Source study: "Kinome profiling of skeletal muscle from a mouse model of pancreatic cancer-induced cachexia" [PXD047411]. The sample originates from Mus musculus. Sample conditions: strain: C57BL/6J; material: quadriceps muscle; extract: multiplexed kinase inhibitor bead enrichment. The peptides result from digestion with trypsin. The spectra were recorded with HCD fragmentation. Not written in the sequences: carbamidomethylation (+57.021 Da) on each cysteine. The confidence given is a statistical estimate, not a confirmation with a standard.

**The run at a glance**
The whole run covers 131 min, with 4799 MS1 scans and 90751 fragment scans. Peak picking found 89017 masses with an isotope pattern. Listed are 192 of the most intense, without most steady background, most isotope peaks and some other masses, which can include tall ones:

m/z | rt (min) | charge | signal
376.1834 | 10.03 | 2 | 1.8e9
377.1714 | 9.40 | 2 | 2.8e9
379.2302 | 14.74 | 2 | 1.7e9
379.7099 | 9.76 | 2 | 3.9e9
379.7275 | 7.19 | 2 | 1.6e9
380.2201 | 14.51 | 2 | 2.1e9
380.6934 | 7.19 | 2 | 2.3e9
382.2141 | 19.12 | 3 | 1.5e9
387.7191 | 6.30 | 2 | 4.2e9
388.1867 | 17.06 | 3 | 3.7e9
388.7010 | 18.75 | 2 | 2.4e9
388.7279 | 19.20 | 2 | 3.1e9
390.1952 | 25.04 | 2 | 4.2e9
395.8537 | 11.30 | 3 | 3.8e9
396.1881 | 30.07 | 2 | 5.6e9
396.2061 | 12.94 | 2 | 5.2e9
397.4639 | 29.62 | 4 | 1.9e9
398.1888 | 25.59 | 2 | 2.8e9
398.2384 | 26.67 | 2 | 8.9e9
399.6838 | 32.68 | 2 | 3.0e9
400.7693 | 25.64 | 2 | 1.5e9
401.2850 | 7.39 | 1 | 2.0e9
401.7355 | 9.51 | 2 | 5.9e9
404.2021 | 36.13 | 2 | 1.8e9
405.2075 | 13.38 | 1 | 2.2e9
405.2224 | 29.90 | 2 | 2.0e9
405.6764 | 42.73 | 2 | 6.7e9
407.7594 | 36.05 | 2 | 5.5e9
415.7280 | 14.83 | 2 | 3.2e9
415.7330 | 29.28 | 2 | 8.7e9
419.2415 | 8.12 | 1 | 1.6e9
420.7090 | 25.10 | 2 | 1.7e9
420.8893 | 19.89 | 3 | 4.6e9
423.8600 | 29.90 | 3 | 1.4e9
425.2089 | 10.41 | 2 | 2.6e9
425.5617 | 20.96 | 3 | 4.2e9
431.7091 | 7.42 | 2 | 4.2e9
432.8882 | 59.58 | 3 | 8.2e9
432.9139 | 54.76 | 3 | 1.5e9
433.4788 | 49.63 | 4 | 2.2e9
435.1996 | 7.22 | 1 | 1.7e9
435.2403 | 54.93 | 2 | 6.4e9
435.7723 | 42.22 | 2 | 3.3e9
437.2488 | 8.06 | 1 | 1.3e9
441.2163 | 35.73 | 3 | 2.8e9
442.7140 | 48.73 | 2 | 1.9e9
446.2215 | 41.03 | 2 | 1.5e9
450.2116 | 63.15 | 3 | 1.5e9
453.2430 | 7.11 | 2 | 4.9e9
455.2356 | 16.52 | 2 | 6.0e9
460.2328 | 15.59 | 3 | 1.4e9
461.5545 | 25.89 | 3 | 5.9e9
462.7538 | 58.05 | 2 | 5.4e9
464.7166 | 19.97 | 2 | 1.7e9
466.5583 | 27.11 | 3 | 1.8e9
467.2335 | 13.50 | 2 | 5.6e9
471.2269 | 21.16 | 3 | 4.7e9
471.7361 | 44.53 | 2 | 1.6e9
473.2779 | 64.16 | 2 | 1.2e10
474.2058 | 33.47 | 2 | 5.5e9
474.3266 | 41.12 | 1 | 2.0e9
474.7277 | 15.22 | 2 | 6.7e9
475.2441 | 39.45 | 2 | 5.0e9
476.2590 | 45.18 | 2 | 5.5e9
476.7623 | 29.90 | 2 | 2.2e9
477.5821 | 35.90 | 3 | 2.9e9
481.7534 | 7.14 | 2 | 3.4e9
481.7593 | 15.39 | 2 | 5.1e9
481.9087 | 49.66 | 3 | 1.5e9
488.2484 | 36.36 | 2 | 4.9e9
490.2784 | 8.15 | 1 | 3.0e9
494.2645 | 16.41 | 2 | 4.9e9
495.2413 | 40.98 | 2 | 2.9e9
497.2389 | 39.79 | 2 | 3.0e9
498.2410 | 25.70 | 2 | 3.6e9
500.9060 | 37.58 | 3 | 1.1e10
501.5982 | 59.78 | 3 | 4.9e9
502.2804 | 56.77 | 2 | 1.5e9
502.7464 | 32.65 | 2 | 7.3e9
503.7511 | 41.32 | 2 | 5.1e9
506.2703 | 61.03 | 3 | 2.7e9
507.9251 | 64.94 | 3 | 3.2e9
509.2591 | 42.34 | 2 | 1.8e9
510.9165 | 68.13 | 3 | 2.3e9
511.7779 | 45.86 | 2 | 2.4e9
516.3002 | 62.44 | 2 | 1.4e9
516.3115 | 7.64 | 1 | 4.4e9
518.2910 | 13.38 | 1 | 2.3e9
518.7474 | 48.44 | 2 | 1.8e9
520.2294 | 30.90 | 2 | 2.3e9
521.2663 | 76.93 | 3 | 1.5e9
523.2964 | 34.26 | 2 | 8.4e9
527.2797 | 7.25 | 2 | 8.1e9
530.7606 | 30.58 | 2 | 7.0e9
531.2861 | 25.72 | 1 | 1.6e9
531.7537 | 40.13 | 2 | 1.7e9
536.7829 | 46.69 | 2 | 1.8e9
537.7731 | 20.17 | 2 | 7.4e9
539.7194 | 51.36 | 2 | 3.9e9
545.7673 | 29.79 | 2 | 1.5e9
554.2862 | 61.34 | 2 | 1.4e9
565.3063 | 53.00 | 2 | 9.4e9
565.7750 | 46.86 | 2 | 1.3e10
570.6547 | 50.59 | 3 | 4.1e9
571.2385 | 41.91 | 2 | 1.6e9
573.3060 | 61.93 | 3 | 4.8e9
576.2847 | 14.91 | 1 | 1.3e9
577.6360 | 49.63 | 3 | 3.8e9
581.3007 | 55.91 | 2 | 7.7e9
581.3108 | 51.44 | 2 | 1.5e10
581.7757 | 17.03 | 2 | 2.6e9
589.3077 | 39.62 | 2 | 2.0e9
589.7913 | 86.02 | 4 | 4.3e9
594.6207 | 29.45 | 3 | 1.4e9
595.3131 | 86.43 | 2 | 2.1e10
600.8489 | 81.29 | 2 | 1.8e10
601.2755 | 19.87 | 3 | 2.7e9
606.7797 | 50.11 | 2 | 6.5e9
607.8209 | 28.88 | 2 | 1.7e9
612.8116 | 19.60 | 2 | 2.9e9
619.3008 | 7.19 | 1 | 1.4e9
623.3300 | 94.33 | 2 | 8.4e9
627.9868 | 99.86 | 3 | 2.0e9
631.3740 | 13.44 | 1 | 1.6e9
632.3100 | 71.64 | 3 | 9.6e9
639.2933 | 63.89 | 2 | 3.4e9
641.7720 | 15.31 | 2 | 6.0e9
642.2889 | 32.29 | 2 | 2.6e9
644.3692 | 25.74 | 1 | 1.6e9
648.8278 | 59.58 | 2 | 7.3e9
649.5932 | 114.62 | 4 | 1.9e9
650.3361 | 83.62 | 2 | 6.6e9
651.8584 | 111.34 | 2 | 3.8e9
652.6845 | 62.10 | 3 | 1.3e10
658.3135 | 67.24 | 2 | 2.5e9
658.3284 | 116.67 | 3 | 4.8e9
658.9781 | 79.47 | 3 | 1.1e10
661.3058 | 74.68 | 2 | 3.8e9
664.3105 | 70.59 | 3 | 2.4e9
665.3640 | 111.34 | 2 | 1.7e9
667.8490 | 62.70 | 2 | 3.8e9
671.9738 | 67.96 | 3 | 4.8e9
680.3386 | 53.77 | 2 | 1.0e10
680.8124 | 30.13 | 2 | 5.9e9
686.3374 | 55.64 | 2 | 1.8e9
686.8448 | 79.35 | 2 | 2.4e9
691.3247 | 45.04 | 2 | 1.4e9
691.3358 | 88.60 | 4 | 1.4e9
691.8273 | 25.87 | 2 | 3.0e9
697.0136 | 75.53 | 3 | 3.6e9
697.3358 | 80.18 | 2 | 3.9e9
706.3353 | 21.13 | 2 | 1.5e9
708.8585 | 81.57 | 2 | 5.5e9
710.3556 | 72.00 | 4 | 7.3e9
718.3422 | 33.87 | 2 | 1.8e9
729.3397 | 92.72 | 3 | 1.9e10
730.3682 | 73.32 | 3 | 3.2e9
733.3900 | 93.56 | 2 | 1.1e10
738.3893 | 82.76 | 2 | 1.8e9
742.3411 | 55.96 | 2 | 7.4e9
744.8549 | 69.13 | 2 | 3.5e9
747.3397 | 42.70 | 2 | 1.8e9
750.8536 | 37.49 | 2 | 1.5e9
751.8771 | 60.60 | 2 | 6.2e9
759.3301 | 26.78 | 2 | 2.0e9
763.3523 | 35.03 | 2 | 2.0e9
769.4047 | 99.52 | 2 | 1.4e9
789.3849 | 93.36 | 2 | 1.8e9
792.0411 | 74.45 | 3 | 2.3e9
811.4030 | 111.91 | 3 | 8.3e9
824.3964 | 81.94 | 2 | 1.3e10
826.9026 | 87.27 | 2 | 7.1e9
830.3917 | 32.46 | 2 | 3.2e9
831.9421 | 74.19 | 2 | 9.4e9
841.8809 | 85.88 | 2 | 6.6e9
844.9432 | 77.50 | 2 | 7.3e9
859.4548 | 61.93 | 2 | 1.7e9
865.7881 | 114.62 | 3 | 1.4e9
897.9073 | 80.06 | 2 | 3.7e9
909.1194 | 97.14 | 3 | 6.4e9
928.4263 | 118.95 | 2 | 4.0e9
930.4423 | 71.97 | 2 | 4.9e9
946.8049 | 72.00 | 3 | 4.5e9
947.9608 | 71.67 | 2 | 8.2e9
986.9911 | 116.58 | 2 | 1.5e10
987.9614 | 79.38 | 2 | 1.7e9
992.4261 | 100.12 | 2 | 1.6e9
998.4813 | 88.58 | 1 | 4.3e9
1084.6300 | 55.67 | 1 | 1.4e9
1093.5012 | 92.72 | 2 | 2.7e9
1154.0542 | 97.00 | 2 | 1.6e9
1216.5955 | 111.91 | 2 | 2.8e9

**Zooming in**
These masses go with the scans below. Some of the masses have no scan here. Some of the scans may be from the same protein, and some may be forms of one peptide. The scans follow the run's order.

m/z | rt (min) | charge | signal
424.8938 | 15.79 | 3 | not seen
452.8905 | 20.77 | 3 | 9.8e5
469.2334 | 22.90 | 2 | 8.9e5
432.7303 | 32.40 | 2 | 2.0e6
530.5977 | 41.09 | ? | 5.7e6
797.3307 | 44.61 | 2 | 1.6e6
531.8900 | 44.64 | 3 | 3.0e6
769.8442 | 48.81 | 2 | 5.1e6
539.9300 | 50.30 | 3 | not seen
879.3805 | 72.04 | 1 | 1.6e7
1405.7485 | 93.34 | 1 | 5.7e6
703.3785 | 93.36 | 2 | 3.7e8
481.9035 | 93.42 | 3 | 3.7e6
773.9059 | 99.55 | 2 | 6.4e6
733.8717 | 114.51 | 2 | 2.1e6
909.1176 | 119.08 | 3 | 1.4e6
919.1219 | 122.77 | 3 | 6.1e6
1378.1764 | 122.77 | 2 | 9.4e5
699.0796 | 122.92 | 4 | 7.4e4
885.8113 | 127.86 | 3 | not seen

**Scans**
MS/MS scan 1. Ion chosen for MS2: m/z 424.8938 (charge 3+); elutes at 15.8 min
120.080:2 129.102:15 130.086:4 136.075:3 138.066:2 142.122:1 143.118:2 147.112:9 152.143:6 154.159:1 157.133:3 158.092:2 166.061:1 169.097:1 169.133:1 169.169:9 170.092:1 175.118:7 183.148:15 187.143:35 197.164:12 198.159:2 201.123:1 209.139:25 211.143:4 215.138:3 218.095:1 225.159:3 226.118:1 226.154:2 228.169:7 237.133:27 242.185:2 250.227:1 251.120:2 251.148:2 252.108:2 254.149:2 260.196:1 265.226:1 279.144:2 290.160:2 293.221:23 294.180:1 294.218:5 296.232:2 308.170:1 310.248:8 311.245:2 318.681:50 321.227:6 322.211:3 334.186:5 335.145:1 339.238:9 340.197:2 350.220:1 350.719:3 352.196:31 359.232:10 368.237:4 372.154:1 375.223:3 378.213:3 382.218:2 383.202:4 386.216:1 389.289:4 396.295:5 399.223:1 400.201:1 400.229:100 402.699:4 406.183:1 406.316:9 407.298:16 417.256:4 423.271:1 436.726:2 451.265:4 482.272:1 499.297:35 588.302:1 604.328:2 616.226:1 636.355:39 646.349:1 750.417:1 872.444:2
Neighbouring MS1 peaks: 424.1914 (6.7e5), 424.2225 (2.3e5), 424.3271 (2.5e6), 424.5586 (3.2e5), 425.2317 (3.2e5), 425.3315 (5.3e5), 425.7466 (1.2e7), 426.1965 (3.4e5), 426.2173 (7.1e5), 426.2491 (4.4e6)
Matched peaks: no assignments
Call: no confident match

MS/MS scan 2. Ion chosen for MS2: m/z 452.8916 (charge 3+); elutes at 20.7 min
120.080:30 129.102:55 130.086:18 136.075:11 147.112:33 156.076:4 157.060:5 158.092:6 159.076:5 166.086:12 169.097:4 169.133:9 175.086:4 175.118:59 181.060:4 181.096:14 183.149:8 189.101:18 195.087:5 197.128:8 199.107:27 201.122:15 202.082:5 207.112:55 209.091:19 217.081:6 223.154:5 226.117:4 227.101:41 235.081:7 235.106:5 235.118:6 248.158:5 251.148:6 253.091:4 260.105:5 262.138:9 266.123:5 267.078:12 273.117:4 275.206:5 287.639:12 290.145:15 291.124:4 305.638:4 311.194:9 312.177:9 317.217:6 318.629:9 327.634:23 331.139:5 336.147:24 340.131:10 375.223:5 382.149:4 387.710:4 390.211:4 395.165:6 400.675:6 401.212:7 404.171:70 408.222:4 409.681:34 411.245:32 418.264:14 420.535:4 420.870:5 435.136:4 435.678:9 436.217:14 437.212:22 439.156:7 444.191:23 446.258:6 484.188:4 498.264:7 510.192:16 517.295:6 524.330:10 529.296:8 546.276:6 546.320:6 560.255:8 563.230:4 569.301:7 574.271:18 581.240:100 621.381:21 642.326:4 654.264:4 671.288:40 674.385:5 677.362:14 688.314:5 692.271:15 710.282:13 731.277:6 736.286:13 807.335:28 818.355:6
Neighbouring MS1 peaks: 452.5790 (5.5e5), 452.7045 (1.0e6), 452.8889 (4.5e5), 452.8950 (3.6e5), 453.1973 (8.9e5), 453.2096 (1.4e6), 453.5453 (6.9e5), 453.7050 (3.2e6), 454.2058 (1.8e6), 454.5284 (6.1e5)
Matched peaks: 175.12 = y(1)+ +R, 312.18 = y(2)+ +H, 411.25 = y(3)+ +V, 524.33 = y(4)+ +I, 621.38 = y(5)+ +P, 311.19 = y(5)++, 439.16 = b(4)+, 510.19 = b(5)+ +A, 736.29 = b(7)+ +PE, 158.09 = y(1)-NH3+, 217.08 = a(2)+
Call: DEGHAPEPIVHR - 90%
Protein: Cardiomyopathy-associated protein 5 (Cmya5, Q70KF4)

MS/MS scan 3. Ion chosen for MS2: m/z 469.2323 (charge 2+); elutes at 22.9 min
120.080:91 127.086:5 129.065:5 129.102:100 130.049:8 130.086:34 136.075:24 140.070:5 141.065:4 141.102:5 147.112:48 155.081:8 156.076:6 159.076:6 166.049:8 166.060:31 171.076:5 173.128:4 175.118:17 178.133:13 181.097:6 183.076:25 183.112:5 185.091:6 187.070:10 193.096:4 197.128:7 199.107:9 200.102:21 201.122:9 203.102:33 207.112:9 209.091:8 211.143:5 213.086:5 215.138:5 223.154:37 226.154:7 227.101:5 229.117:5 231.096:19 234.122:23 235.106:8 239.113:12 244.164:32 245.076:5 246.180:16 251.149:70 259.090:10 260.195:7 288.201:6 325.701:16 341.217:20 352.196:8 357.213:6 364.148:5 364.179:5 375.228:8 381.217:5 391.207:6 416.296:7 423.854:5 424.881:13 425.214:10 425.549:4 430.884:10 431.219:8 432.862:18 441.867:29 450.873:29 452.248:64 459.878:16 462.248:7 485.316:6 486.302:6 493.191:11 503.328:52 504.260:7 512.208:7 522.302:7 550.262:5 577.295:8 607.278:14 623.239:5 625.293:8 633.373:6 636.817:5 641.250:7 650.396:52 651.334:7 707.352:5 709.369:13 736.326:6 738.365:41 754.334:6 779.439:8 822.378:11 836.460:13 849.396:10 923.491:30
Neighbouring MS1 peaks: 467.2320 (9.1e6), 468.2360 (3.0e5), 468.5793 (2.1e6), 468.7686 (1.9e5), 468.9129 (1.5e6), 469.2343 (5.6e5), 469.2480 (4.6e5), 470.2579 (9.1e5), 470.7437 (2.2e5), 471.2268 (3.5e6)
Matched peaks: 147.11 = y(1)+ +K, 246.18 = y(2)+ +V, 375.23 = y(3)+ +E, 504.26 = y(4)+ +E, 651.33 = y(5)+ +F, 738.37 = y(6)+ +S, 200.10 = b(2)+ +AQ, 129.10 = y(1)-H2O+, 130.09 = y(1)-NH3+, 357.21 = y(3)-H2O+, 849.40 = y(7)-NH3+, 183.08 = b(2)-NH3+, 364.15 = SFE internal, 493.19 = SFEE internal, 120.08 = Imm-F
Call: AQSFEEVK - 99%
Protein: Cardiomyopathy-associated protein 5 (Cmya5, Q70KF4)

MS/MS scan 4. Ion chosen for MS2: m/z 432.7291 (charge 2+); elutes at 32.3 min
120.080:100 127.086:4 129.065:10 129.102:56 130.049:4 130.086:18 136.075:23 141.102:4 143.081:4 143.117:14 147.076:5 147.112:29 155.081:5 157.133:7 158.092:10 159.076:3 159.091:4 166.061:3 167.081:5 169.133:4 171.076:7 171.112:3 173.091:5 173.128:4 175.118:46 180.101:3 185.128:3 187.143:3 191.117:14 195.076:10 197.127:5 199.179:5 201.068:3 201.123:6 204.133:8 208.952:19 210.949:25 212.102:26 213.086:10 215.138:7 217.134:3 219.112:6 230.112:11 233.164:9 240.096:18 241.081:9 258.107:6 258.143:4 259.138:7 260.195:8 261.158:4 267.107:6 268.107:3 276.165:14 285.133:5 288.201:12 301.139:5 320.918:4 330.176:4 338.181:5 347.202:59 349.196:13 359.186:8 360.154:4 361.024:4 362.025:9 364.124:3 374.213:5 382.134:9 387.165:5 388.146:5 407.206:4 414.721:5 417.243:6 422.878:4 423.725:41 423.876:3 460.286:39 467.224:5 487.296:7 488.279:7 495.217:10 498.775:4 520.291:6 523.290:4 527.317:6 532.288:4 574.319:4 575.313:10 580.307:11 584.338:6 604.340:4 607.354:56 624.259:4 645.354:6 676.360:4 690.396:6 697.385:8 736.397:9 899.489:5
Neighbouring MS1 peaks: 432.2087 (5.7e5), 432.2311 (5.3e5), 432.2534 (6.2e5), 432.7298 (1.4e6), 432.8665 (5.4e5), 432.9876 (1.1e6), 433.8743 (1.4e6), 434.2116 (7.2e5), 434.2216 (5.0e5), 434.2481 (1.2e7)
Matched peaks: 175.12 = y(1)+ +R, 276.17 = y(2)+ +T, 347.20 = y(3)+ +A, 460.29 = y(4)+ +L, 607.35 = y(5)+ +F, 736.40 = y(6)+ +E, 258.11 = b(2)+ +QE, 158.09 = y(1)-NH3+, 259.14 = y(2)-NH3+, 330.18 = y(3)-NH3+, 240.10 = b(2)-H2O+, 241.08 = b(2)-NH3+, 387.17 = b(3)-H2O+, 388.15 = b(3)-NH3+, 230.11 = a(2)+, 423.73 = precursor-H2O++, 155.08 = AT-H2O internal, 157.13 = LA-CO internal, 173.09 = AT internal, 185.13 = LA internal, 233.16 = FL-CO internal, 261.16 = FL internal, 120.08 = Imm-F
Call: QEFLATR - 99%
Protein: Desmin (Des, P31001) (or a close relative)

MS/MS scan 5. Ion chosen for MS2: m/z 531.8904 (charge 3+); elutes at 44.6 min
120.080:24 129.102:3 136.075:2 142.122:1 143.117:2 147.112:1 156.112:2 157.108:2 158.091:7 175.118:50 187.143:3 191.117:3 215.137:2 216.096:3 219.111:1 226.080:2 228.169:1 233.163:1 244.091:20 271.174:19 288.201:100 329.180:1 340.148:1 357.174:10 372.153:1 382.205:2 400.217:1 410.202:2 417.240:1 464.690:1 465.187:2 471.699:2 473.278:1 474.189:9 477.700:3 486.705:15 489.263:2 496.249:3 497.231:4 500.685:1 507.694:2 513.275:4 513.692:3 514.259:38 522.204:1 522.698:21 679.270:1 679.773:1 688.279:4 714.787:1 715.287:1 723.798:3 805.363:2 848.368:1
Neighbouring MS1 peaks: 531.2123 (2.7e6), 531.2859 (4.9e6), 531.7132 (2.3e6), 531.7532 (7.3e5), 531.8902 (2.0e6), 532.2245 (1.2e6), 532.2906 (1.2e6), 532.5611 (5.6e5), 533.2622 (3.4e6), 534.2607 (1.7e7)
Matched peaks: no assignments
Call: unidentified

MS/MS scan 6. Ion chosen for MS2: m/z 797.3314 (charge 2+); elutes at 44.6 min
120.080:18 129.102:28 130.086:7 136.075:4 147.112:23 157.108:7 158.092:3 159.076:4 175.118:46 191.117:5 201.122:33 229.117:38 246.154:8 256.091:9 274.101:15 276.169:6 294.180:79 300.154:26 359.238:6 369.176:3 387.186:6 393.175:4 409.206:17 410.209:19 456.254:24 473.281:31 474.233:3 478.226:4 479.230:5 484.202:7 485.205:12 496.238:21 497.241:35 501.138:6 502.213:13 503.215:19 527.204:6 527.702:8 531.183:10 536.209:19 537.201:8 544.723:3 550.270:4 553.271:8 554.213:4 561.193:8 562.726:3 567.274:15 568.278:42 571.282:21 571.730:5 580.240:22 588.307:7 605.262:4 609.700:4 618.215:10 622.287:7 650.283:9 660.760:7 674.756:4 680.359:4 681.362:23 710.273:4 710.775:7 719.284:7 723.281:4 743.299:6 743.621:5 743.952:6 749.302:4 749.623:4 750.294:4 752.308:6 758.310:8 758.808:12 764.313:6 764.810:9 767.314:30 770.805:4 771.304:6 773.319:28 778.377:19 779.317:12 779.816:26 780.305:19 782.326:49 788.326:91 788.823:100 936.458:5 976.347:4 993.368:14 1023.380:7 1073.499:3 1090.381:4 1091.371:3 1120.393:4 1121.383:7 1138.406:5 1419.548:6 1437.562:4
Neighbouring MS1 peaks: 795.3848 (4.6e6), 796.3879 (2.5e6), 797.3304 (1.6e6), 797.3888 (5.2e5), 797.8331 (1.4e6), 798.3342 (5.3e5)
Matched peaks: no assignments
Call: no peptide assigned

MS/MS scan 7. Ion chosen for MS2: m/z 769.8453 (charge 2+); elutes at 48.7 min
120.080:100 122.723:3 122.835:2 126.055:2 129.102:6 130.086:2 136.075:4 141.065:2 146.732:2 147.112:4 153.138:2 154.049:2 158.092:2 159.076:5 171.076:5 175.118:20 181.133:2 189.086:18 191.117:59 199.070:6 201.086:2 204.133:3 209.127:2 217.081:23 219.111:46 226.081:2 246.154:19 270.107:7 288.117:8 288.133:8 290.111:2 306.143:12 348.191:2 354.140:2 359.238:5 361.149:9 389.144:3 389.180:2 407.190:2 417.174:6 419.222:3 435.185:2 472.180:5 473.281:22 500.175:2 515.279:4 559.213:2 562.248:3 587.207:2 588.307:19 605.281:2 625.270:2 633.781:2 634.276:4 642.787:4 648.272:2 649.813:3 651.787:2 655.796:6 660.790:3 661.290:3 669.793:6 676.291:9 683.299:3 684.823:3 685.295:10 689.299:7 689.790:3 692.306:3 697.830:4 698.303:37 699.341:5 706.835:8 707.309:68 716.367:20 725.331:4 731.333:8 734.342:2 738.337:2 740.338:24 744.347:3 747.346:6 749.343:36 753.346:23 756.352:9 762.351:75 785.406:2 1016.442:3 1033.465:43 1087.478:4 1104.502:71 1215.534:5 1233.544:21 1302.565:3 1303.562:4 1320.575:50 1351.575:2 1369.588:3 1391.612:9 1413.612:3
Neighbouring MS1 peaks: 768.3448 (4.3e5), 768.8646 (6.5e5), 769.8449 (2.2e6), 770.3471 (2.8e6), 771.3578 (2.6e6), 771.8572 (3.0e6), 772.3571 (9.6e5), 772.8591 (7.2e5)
Matched peaks: 175.12 = y(1)+ +R, 246.15 = y(2)+ +A, 359.24 = y(3)+ +I, 473.28 = y(4)+ +N, 588.31 = y(5)+ +D, 716.37 = y(6)+ +Q, 1033.47 = y(9)+ +N[Ammonia-loss]GY, 1104.50 = y(10)+ +A, 1233.54 = y(11)+ +E, 1320.58 = y(12)+ +S, 660.79 = y(12)++, 1391.61 = y(13)+ +A, 219.11 = b(2)+ +FA, 306.14 = b(3)+ +S, 435.19 = b(4)+ +E, 158.09 = y(1)-NH3+, 699.34 = y(6)-NH3+, 1016.44 = y(9)-NH3+, 1087.48 = y(10)-NH3+, 1215.53 = y(11)-H2O+, 1302.57 = y(12)-H2O+, 651.79 = y(12)-H2O++, 288.13 = b(3)-H2O+, 417.17 = b(4)-H2O+, 191.12 = a(2)+, 407.19 = a(4)+, 141.07 = AS-H2O internal, 159.08 = AS internal, 189.09 = SE-CO internal, 199.07 = SE-H2O internal, 201.09 = EA internal, 217.08 = SE internal, 226.08 = AN[Ammonia-loss]G internal, 270.11 = ASE-H2O internal, 288.12 = ASE internal, 389.14 = AN[Ammonia-loss]GY internal, 120.08 = Imm-F, 136.08 = Imm-Y, 661.29 = y(12)++ isotope, 1303.56 = y(12)-H2O+ isotope
Call: FASEAN[Ammonia-loss]GYQDNIAR - 75%
Protein: Desmin (Des, P31001), if the peptide is right

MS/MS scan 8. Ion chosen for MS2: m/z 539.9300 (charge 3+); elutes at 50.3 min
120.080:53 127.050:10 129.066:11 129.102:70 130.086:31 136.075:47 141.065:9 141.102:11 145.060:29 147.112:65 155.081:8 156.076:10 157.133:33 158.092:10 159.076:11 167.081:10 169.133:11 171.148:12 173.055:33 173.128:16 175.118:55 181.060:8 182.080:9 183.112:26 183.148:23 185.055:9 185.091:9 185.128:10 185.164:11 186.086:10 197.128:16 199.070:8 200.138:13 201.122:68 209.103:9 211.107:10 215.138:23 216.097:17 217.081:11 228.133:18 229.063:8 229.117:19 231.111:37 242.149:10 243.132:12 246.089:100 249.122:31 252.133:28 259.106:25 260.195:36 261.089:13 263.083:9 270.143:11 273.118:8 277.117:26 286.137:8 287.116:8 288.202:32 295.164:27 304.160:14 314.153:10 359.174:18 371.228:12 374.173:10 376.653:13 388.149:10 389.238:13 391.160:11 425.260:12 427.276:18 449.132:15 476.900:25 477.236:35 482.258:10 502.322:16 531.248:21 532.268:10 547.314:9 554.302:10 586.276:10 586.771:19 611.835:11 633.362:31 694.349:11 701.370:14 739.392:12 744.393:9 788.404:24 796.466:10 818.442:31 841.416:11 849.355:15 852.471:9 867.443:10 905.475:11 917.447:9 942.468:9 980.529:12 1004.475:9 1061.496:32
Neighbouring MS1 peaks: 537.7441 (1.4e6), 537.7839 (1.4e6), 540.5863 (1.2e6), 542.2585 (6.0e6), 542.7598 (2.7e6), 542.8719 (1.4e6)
Matched peaks: 175.12 = y(1)+ +R, 288.20 = y(2)+ +I, 425.26 = y(3)+ +H, 554.30 = y(4)+ +E, 701.37 = y(5)+ +F, 788.40 = y(6)+ +S, 917.45 = y(7)+ +E, 1004.48 = y(8)+ +S, 1061.50 = y(9)+ +G, 531.25 = y(9)++, 229.12 = b(2)+ +EV, 158.09 = y(1)-NH3+, 586.28 = y(10)-H2O++, 586.77 = y(10)-NH3++, 211.11 = b(2)-H2O+, 201.12 = a(2)+, 273.12 = SQG internal, 120.08 = Imm-F
Call: EVLSQGSESFEHIR - 99%
Protein: Cardiomyopathy-associated protein 5 (Cmya5, Q70KF4)

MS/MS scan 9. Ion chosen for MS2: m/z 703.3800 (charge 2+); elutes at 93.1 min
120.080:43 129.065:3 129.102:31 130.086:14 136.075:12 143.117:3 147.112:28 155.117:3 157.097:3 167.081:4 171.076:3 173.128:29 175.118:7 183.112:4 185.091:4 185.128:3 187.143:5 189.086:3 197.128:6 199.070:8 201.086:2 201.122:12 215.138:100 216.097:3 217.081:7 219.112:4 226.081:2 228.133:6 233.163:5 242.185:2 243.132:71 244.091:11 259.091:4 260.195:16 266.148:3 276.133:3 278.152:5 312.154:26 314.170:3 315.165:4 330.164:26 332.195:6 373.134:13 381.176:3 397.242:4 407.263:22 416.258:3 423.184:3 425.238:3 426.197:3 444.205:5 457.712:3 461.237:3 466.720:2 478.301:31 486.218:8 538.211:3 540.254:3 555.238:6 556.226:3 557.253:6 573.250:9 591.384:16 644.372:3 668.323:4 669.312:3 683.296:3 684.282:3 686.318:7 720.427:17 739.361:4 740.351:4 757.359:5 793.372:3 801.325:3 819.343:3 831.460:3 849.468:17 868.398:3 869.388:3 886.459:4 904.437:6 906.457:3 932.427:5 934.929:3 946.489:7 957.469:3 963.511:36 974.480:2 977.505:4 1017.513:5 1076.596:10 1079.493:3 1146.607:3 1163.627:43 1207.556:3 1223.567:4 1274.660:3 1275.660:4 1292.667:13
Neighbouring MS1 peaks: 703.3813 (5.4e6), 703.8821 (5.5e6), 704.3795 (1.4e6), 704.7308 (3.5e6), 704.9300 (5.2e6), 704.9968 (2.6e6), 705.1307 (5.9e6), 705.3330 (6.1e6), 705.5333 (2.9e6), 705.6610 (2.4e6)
Matched peaks: 147.11 = y(1)+ +K, 260.20 = y(2)+ +L, 407.26 = y(3)+ +F, 478.30 = y(4)+ +A, 591.38 = y(5)+ +I, 720.43 = y(6)+ +E, 849.47 = y(7)+ +E, 425.24 = y(7)++, 963.51 = y(8)+ +N, 1076.60 = y(9)+ +L, 1163.63 = y(10)+ +S, 1292.67 = y(11)+ +E, 243.13 = b(2)+ +IE, 330.16 = b(3)+ +S, 129.10 = y(1)-H2O+, 130.09 = y(1)-NH3+, 242.19 = y(2)-H2O+, 831.46 = y(7)-H2O+, 946.49 = y(8)-NH3+, 1146.61 = y(10)-NH3+, 1274.66 = y(11)-H2O+, 312.15 = b(3)-H2O+, 668.32 = b(6)-H2O+, 669.31 = b(6)-NH3+, 215.14 = a(2)+, 173.13 = SL-CO internal, 183.11 = SL-H2O internal, 185.13 = IA internal, 189.09 = ES-CO internal, 199.07 = ES-H2O internal, 201.12 = SL internal, 216.10 = NE-CO internal, 217.08 = ES internal, 219.11 = AF internal, 226.08 = NE-H2O internal, 228.13 = LN internal, 244.09 = NE internal, 259.09 = EE internal, 314.17 = EIA internal, 315.17 = SLN internal, 332.20 = IAF internal, 373.13 = NEE internal, 444.21 = ESLN internal, 461.24 = EIAF internal, 486.22 = LNEE internal, 120.08 = Imm-F, 1275.66 = y(11)-H2O+ isotope
Call: IESLNEEIAFLK - 99%
Protein: Desmin (Des, P31001)

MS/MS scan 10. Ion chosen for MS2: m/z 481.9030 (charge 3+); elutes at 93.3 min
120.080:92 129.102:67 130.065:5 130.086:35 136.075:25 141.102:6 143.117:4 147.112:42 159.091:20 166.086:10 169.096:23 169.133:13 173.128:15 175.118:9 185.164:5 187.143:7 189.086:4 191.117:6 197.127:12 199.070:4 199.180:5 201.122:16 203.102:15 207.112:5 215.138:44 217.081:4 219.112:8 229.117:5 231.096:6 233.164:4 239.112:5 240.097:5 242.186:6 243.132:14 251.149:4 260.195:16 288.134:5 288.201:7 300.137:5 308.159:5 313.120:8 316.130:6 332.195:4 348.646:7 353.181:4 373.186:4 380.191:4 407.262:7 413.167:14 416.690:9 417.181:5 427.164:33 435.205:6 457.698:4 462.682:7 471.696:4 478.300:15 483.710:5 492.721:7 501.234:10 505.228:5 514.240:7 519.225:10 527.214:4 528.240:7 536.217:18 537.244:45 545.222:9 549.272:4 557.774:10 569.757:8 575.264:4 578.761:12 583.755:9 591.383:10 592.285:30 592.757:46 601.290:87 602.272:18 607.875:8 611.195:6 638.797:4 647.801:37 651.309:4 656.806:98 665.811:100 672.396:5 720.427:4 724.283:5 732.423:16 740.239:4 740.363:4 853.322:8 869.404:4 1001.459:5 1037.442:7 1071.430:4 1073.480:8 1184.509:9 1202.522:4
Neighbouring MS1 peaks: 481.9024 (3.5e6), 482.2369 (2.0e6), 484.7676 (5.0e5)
Relative to scan 9, the neutral mass is about 37.94 Da heavier. Shared peaks include that scan's b(2)+, y(1)+, y(2)+, y(3)+, y(4)+, y(5)+ and y(6)+. Shifted by that mass: that scan's y(8)+ to 1001.46.
Matched peaks: 147.11 = y(1)+ +K, 260.20 = y(2)+ +L, 407.26 = y(3)+ +F, 478.30 = y(4)+ +A, 591.38 = y(5)+ +I, 720.43 = y(6)+ +E, 1001.46 = y(8)+ +NE[Cation:Ca], 501.23 = y(8)++, 557.77 = y(9)++ +L, 601.29 = y(10)++ +S, 665.81 = y(11)++ +E, 243.13 = b(2)+ +IE, 724.28 = b(6)+, 853.32 = b(7)+ +E, 1037.44 = b(9)+ +IA, 1184.51 = b(10)+ +F, 129.10 = y(1)-H2O+, 130.09 = y(1)-NH3+, 242.19 = y(2)-H2O+, 869.40 = y(7)-H2O+, 435.21 = y(7)-H2O++, 492.72 = y(8)-NH3++, 592.29 = y(10)-H2O++, 656.81 = y(11)-H2O++, 215.14 = a(2)+, 173.13 = SL-CO internal, 189.09 = ES-CO internal, 191.12 = AF-CO internal, 199.07 = ES-H2O internal, 201.12 = SL internal, 217.08 = ES internal, 219.11 = AF internal, 332.20 = IAF internal, 120.08 = Imm-F
Call: IESLNEEIAFLK, carrying a calcium ion in place of two protons (+37.947 Da) at an undetermined site - 90%
Protein: Desmin (Des, P31001)

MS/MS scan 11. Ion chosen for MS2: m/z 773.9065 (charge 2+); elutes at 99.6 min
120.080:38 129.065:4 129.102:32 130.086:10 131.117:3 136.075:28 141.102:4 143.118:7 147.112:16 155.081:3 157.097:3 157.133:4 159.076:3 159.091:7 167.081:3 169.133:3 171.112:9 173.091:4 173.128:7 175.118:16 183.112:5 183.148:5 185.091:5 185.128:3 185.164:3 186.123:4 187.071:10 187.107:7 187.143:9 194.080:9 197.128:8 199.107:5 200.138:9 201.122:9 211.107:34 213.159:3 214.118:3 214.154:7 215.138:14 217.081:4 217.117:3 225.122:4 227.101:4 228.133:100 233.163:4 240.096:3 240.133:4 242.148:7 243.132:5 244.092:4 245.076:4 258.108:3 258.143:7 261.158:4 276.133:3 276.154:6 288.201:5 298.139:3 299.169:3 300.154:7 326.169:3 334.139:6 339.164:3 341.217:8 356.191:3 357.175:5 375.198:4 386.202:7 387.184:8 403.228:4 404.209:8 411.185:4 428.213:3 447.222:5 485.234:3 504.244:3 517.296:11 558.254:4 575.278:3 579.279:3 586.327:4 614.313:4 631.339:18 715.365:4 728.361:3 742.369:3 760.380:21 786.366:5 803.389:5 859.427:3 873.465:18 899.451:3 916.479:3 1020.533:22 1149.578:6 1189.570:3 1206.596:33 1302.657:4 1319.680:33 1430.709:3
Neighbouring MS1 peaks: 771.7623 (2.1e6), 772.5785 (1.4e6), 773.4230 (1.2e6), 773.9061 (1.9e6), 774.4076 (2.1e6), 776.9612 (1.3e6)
Matched peaks: 147.11 = y(1)+ +K, 276.15 = y(2)+ +E, 404.21 = y(3)+ +Q, 517.30 = y(4)+ +L, 631.34 = y(5)+ +N, 760.38 = y(6)+ +E, 873.47 = y(7)+ +L, 1020.53 = y(8)+ +F, 1149.58 = y(9)+ +E, 1206.60 = y(10)+ +G, 1319.68 = y(11)+ +L, 228.13 = b(2)+ +VQ, 341.22 = b(3)+ +L, 916.48 = b(8)+, 129.10 = y(1)-H2O+, 130.09 = y(1)-NH3+, 258.14 = y(2)-H2O+, 386.20 = y(3)-H2O+, 387.18 = y(3)-NH3+, 614.31 = y(5)-NH3+, 742.37 = y(6)-H2O+, 1189.57 = y(10)-NH3+, 1302.66 = y(11)-NH3+, 1430.71 = y(12)-NH3+, 715.37 = y(12)-H2O++, 211.11 = b(2)-NH3+, 899.45 = b(8)-NH3+, 200.14 = a(2)+, 143.12 = LG-CO internal, 159.08 = GE-CO internal, 171.11 = LG internal, 187.07 = GE internal, 214.15 = QL-CO internal, 215.14 = LE-CO internal, 225.12 = LE-H2O internal, 233.16 = FL-CO internal, 240.10 = QE-H2O internal, 242.15 = QL internal, 243.13 = LE internal, 244.09 = EN internal, 258.11 = QE internal, 261.16 = FL internal, 299.17 = QLG internal, 300.15 = LGE internal, 334.14 = GEF internal, 339.16 = LEN-H2O internal, 356.19 = NLQ internal, 357.18 = LEN internal, 428.21 = QLGE internal, 447.22 = LGEF internal, 485.23 = ENLQ internal, 504.24 = FLEN internal, 120.08 = Imm-F
Call: VQLGEFLENLQEK - 99%
Protein: Cardiomyopathy-associated protein 5 (Cmya5, Q70KF4)

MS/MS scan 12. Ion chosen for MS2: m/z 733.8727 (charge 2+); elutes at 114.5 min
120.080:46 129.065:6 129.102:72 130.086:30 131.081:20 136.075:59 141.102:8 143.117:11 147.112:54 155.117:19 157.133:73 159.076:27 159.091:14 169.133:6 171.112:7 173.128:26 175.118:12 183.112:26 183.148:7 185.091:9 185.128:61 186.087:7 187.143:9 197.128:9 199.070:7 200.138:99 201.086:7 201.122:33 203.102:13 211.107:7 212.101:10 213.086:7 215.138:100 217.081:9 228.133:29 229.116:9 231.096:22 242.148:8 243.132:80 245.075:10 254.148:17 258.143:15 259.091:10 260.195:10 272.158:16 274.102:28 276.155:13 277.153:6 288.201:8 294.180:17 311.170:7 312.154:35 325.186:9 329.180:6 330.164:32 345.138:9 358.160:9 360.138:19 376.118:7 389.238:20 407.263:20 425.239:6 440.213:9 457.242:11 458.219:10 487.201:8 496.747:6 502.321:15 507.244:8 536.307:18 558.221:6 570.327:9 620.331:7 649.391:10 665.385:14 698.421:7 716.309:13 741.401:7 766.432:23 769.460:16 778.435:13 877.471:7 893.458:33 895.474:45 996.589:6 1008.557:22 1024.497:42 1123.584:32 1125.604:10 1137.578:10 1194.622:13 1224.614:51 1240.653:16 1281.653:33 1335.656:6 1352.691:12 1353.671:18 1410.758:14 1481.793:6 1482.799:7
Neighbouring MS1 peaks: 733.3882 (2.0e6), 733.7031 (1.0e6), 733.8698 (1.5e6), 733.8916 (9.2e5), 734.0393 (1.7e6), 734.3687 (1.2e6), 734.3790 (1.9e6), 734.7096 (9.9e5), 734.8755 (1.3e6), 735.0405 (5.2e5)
Matched peaks: 147.11 = y(1)+ +K, 260.20 = y(2)+ +L, 407.26 = y(3)+ +F, 536.31 = y(4)+ +E, 649.39 = y(5)+ +I, 778.44 = y(6)+ +E, 893.46 = y(7)+ +D, 1024.50 = y(8)+ +M, 1137.58 = y(9)+ +L, 1224.61 = y(10)+ +S, 1353.67 = y(11)+ +E, 243.13 = b(2)+ +IE, 330.16 = b(3)+ +S, 129.10 = y(1)-H2O+, 130.09 = y(1)-NH3+, 1335.66 = y(11)-H2O+, 312.15 = b(3)-H2O+, 425.24 = b(4)-H2O+, 215.14 = a(2)+, 358.16 = DEI internal, 376.12 = MDE internal, 487.20 = DEIE internal, 120.08 = Imm-F
Call: IESLMDEIEFLK - 99%
Protein: Peripherin (Prph, P15331)
Probably mixed in: LASADIETYLLEK (2+), giving 185.13 = b(2)+, 272.16 = b(3)+, 276.16 = y(2)+, 389.24 = y(3)+, 458.22 = b(5)+, 502.32 = y(4)+, 665.39 = y(5)+, 766.43 = y(6)+, 895.47 = y(7)+, 1008.56 = y(8)+, 1123.58 = y(9)+, 1194.62 = y(10)+, 1281.65 = y(11)+, 1352.69 = y(12)+

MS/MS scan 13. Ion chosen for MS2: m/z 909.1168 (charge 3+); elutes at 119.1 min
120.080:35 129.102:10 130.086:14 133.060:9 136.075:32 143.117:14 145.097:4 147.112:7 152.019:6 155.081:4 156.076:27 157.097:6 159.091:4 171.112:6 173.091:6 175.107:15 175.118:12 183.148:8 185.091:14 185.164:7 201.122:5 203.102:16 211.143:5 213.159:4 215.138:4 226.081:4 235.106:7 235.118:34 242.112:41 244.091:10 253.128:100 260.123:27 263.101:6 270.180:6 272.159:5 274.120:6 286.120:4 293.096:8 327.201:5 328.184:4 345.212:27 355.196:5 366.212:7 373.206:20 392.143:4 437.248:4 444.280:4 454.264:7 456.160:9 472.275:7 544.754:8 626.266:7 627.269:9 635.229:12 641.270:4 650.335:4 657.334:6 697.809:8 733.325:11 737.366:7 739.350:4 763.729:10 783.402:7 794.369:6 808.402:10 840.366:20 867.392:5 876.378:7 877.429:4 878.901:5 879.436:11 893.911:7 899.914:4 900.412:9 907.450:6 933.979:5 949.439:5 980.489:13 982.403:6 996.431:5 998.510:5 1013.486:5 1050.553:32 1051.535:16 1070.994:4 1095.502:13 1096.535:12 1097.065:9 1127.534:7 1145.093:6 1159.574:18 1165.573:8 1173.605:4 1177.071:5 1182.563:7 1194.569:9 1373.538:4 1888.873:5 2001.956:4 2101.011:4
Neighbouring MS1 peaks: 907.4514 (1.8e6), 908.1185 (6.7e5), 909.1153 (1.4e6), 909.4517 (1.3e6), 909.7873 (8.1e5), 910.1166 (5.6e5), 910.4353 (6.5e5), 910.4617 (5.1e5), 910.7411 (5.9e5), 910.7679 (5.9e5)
Matched peaks: no assignments
Call: unidentified

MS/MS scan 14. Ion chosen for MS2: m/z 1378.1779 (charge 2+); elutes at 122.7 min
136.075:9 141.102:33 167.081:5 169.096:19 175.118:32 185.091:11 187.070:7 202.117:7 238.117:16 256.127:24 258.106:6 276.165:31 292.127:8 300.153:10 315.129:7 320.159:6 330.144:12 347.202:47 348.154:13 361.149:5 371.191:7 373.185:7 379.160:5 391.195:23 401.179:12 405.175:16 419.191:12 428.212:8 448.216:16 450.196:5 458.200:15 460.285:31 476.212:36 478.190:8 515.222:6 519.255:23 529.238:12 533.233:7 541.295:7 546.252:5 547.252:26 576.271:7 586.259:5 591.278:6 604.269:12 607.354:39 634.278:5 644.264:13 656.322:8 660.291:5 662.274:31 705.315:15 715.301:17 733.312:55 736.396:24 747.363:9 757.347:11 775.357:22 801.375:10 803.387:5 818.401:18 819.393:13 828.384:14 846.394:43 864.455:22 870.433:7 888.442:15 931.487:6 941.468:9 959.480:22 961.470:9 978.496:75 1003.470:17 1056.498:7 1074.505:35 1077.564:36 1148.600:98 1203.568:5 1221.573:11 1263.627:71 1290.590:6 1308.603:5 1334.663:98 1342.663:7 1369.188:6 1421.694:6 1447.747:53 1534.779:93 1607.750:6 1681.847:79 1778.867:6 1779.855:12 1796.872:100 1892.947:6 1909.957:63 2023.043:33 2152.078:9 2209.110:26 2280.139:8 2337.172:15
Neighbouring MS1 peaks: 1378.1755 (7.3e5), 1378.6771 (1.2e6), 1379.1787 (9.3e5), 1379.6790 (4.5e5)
Relative to scan 4, this peptide measures about 1890.90 Da heavier. Recurring here: that scan's y(1)+, y(2)+, y(3)+, y(4)+, y(5)+ and y(6)+.
Matched peaks: 175.12 = y(1)+ +R, 276.17 = y(2)+ +T, 347.20 = y(3)+ +A, 460.29 = y(4)+ +L, 607.35 = y(5)+ +F, 736.40 = y(6)+ +E, 864.46 = y(7)+ +Q, 978.50 = y(8)+ +N, 1077.56 = y(9)+ +V, 1148.60 = y(10)+ +A, 1263.63 = y(11)+ +D, 1334.66 = y(12)+ +A, 1447.75 = y(13)+ +L, 1534.78 = y(14)+ +S, 1681.85 = y(15)+ +F, 1796.87 = y(16)+ +D, 1909.96 = y(17)+ +L, 2023.04 = y(18)+ +L, 2152.08 = y(19)+ +E, 2209.11 = y(20)+ +G, 2280.14 = y(21)+ +A, 2337.17 = y(22)+ +G, 1342.66 = y(25)++ +PSY, 169.10 = b(2)+ +AP, 256.13 = b(3)+ +S, 419.19 = b(4)+ +Y, 476.21 = b(5)+ +G, 547.25 = b(6)+ +A, 604.27 = b(7)+ +G, 733.31 = b(8)+ +E, 846.39 = b(9)+ +L, 959.48 = b(10)+ +L, 1074.51 = b(11)+ +D, 1221.57 = b(12)+ +F, 1308.60 = b(13)+ +S, 1421.69 = b(14)+ +L, 1607.75 = b(16)+ +AD, 961.47 = y(8)-NH3+, 1778.87 = y(16)-H2O+, 1779.86 = y(16)-NH3+, 238.12 = b(3)-H2O+, 401.18 = b(4)-H2O+, 458.20 = b(5)-H2O+, 529.24 = b(6)-H2O+, 586.26 = b(7)-H2O+, 715.30 = b(8)-H2O+, 828.38 = b(9)-H2O+, 941.47 = b(10)-H2O+, 1056.50 = b(11)-H2O+, 1203.57 = b(12)-H2O+, 1290.59 = b(13)-H2O+, 141.10 = a(2)+, 391.20 = a(4)+, 448.22 = a(5)+, 519.26 = a(6)+, 576.27 = a(7)+, 705.32 = a(8)+, 818.40 = a(9)+, 931.49 = a(10)+, 167.08 = PS-H2O internal, 185.09 = PS internal, 187.07 = GE internal, 258.11 = QE internal, 292.13 = YGA internal, 300.15 = GEL internal, 315.13 = GAGE internal, 330.14 = PSY-H2O internal, 348.15 = PSY internal, 371.19 = AGEL internal, 379.16 = SYGA internal, 405.18 = QEF internal, 533.23 = PSYGAG internal, 136.08 = Imm-Y
Call: APSYGAGELLDFSLADAVNQEFLATR - 99%
Protein: Desmin (Des, P31001)

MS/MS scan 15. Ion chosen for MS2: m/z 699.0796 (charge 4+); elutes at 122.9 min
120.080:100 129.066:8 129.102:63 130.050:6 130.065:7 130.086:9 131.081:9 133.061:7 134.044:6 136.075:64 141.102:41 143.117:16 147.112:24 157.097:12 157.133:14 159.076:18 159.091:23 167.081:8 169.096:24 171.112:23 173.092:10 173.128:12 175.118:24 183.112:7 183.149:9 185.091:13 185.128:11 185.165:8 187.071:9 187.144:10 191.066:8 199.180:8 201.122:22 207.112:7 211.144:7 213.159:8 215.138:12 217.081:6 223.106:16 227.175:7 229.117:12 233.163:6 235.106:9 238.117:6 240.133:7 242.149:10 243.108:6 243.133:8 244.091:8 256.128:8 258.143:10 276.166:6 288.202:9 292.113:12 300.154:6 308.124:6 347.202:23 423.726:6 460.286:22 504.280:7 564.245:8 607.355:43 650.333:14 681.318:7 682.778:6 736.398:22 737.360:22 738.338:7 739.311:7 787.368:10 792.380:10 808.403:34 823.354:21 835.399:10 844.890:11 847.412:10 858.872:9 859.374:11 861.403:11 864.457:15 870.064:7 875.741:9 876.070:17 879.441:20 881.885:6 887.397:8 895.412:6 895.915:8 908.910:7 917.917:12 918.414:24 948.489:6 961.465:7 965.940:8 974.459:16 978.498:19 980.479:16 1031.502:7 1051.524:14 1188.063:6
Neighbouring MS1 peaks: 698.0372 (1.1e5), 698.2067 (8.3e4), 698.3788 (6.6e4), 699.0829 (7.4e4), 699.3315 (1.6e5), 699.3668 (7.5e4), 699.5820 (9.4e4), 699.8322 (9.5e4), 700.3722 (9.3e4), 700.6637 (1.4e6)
Relative to scan 14, this peptide measures about 37.95 Da heavier. Recurring here: that scan's y(1)+, y(2)+, y(3)+, y(4)+, y(5)+, y(6)+, y(7)+ and y(8)+.
Matched peaks: 175.12 = y(1)+ +R, 276.17 = y(2)+ +T, 347.20 = y(3)+ +A, 460.29 = y(4)+ +L, 607.36 = y(5)+ +F, 736.40 = y(6)+ +E, 864.46 = y(7)+ +Q, 978.50 = y(8)+ +N, 917.92 = y(16)++, 974.46 = y(17)++ +L, 1188.06 = y(22)++, 681.32 = y(25)++++ +PSY, 169.10 = b(2)+ +AP, 256.13 = b(3)+ +S, 423.73 = y(7)-H2O++, 961.47 = y(8)-NH3+, 908.91 = y(16)-H2O++, 965.94 = y(17)-NH3++, 238.12 = b(3)-H2O+, 141.10 = a(2)+, 300.15 = GEL internal, 308.12 = SYG internal, 120.08 = Imm-F, 136.08 = Imm-Y, 918.41 = y(16)++ isotope
Call: APSYGAGELLDFSLADAVNQEFLATR plus a calcium ion in place of two protons (+37.947 Da), site not determined - 90%
Protein: Desmin (Des, P31001)

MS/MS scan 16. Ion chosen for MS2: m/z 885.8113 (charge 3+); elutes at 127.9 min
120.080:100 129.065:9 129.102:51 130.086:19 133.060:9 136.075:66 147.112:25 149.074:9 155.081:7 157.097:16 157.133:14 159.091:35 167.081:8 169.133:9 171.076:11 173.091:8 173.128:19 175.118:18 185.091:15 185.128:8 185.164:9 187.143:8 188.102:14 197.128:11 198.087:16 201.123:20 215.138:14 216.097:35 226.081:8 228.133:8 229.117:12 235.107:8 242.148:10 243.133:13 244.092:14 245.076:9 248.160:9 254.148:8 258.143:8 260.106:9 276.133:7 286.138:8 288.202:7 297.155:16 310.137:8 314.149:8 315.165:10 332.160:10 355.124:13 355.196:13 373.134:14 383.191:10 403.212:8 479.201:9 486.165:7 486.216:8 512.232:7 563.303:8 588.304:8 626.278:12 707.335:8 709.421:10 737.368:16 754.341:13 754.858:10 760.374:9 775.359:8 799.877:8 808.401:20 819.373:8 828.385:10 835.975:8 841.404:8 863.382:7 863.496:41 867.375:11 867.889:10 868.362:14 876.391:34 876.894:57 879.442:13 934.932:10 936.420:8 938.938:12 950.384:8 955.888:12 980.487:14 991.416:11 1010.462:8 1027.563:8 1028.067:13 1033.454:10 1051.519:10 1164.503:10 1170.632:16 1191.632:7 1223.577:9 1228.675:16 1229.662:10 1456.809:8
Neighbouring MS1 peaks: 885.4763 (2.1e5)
Matched peaks: no assignments
Call: no peptide assigned

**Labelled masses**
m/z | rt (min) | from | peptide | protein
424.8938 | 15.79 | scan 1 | unlabelled | -
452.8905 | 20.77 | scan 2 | DEGHAPEPIVHR | Cmya5
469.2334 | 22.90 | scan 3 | AQSFEEVK | Cmya5
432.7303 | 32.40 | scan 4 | QEFLATR | Des (or a close relative)
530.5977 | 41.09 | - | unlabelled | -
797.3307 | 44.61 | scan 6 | unlabelled | -
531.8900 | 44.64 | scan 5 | unlabelled | -
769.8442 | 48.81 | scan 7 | FASEAN[Ammonia-loss]GYQDNIAR (uncertain) | Des, if the peptide is right
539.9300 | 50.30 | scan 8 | EVLSQGSESFEHIR | Cmya5
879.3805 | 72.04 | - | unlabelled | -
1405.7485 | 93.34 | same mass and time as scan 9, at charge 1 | IESLNEEIAFLK | Des
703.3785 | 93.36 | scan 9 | IESLNEEIAFLK | Des
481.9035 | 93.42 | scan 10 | IESLNEEIAFLK and a calcium ion in place of two protons (+37.947 Da), position not fixed by the fragments | Des
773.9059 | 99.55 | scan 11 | VQLGEFLENLQEK | Cmya5
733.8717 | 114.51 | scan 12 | IESLMDEIEFLK | Prph
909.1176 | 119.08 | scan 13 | unlabelled | -
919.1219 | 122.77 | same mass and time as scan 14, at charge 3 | APSYGAGELLDFSLADAVNQEFLATR | Des
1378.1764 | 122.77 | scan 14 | APSYGAGELLDFSLADAVNQEFLATR | Des
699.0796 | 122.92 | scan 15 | APSYGAGELLDFSLADAVNQEFLATR with a calcium ion in place of two protons (+37.947 Da) (unlocalised) | Des
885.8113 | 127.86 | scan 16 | unlabelled | -

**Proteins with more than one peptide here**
- Scans 2, 3, 8 and 11: 4 peptides of Cardiomyopathy-associated protein 5 (Cmya5, Q70KF4). These scans cover residues 597-608, 3122-3135, 3217-3229 and 3277-3284 of its 3739 residues.
- Scans 4, 9, 10, 14 and 15: 3 peptides of Desmin (Des, P31001). These scans cover residues 79-104 and 228-239 of its 469 residues. 1 of the peptides could also come from a close relative. Scan 7 may belong here too.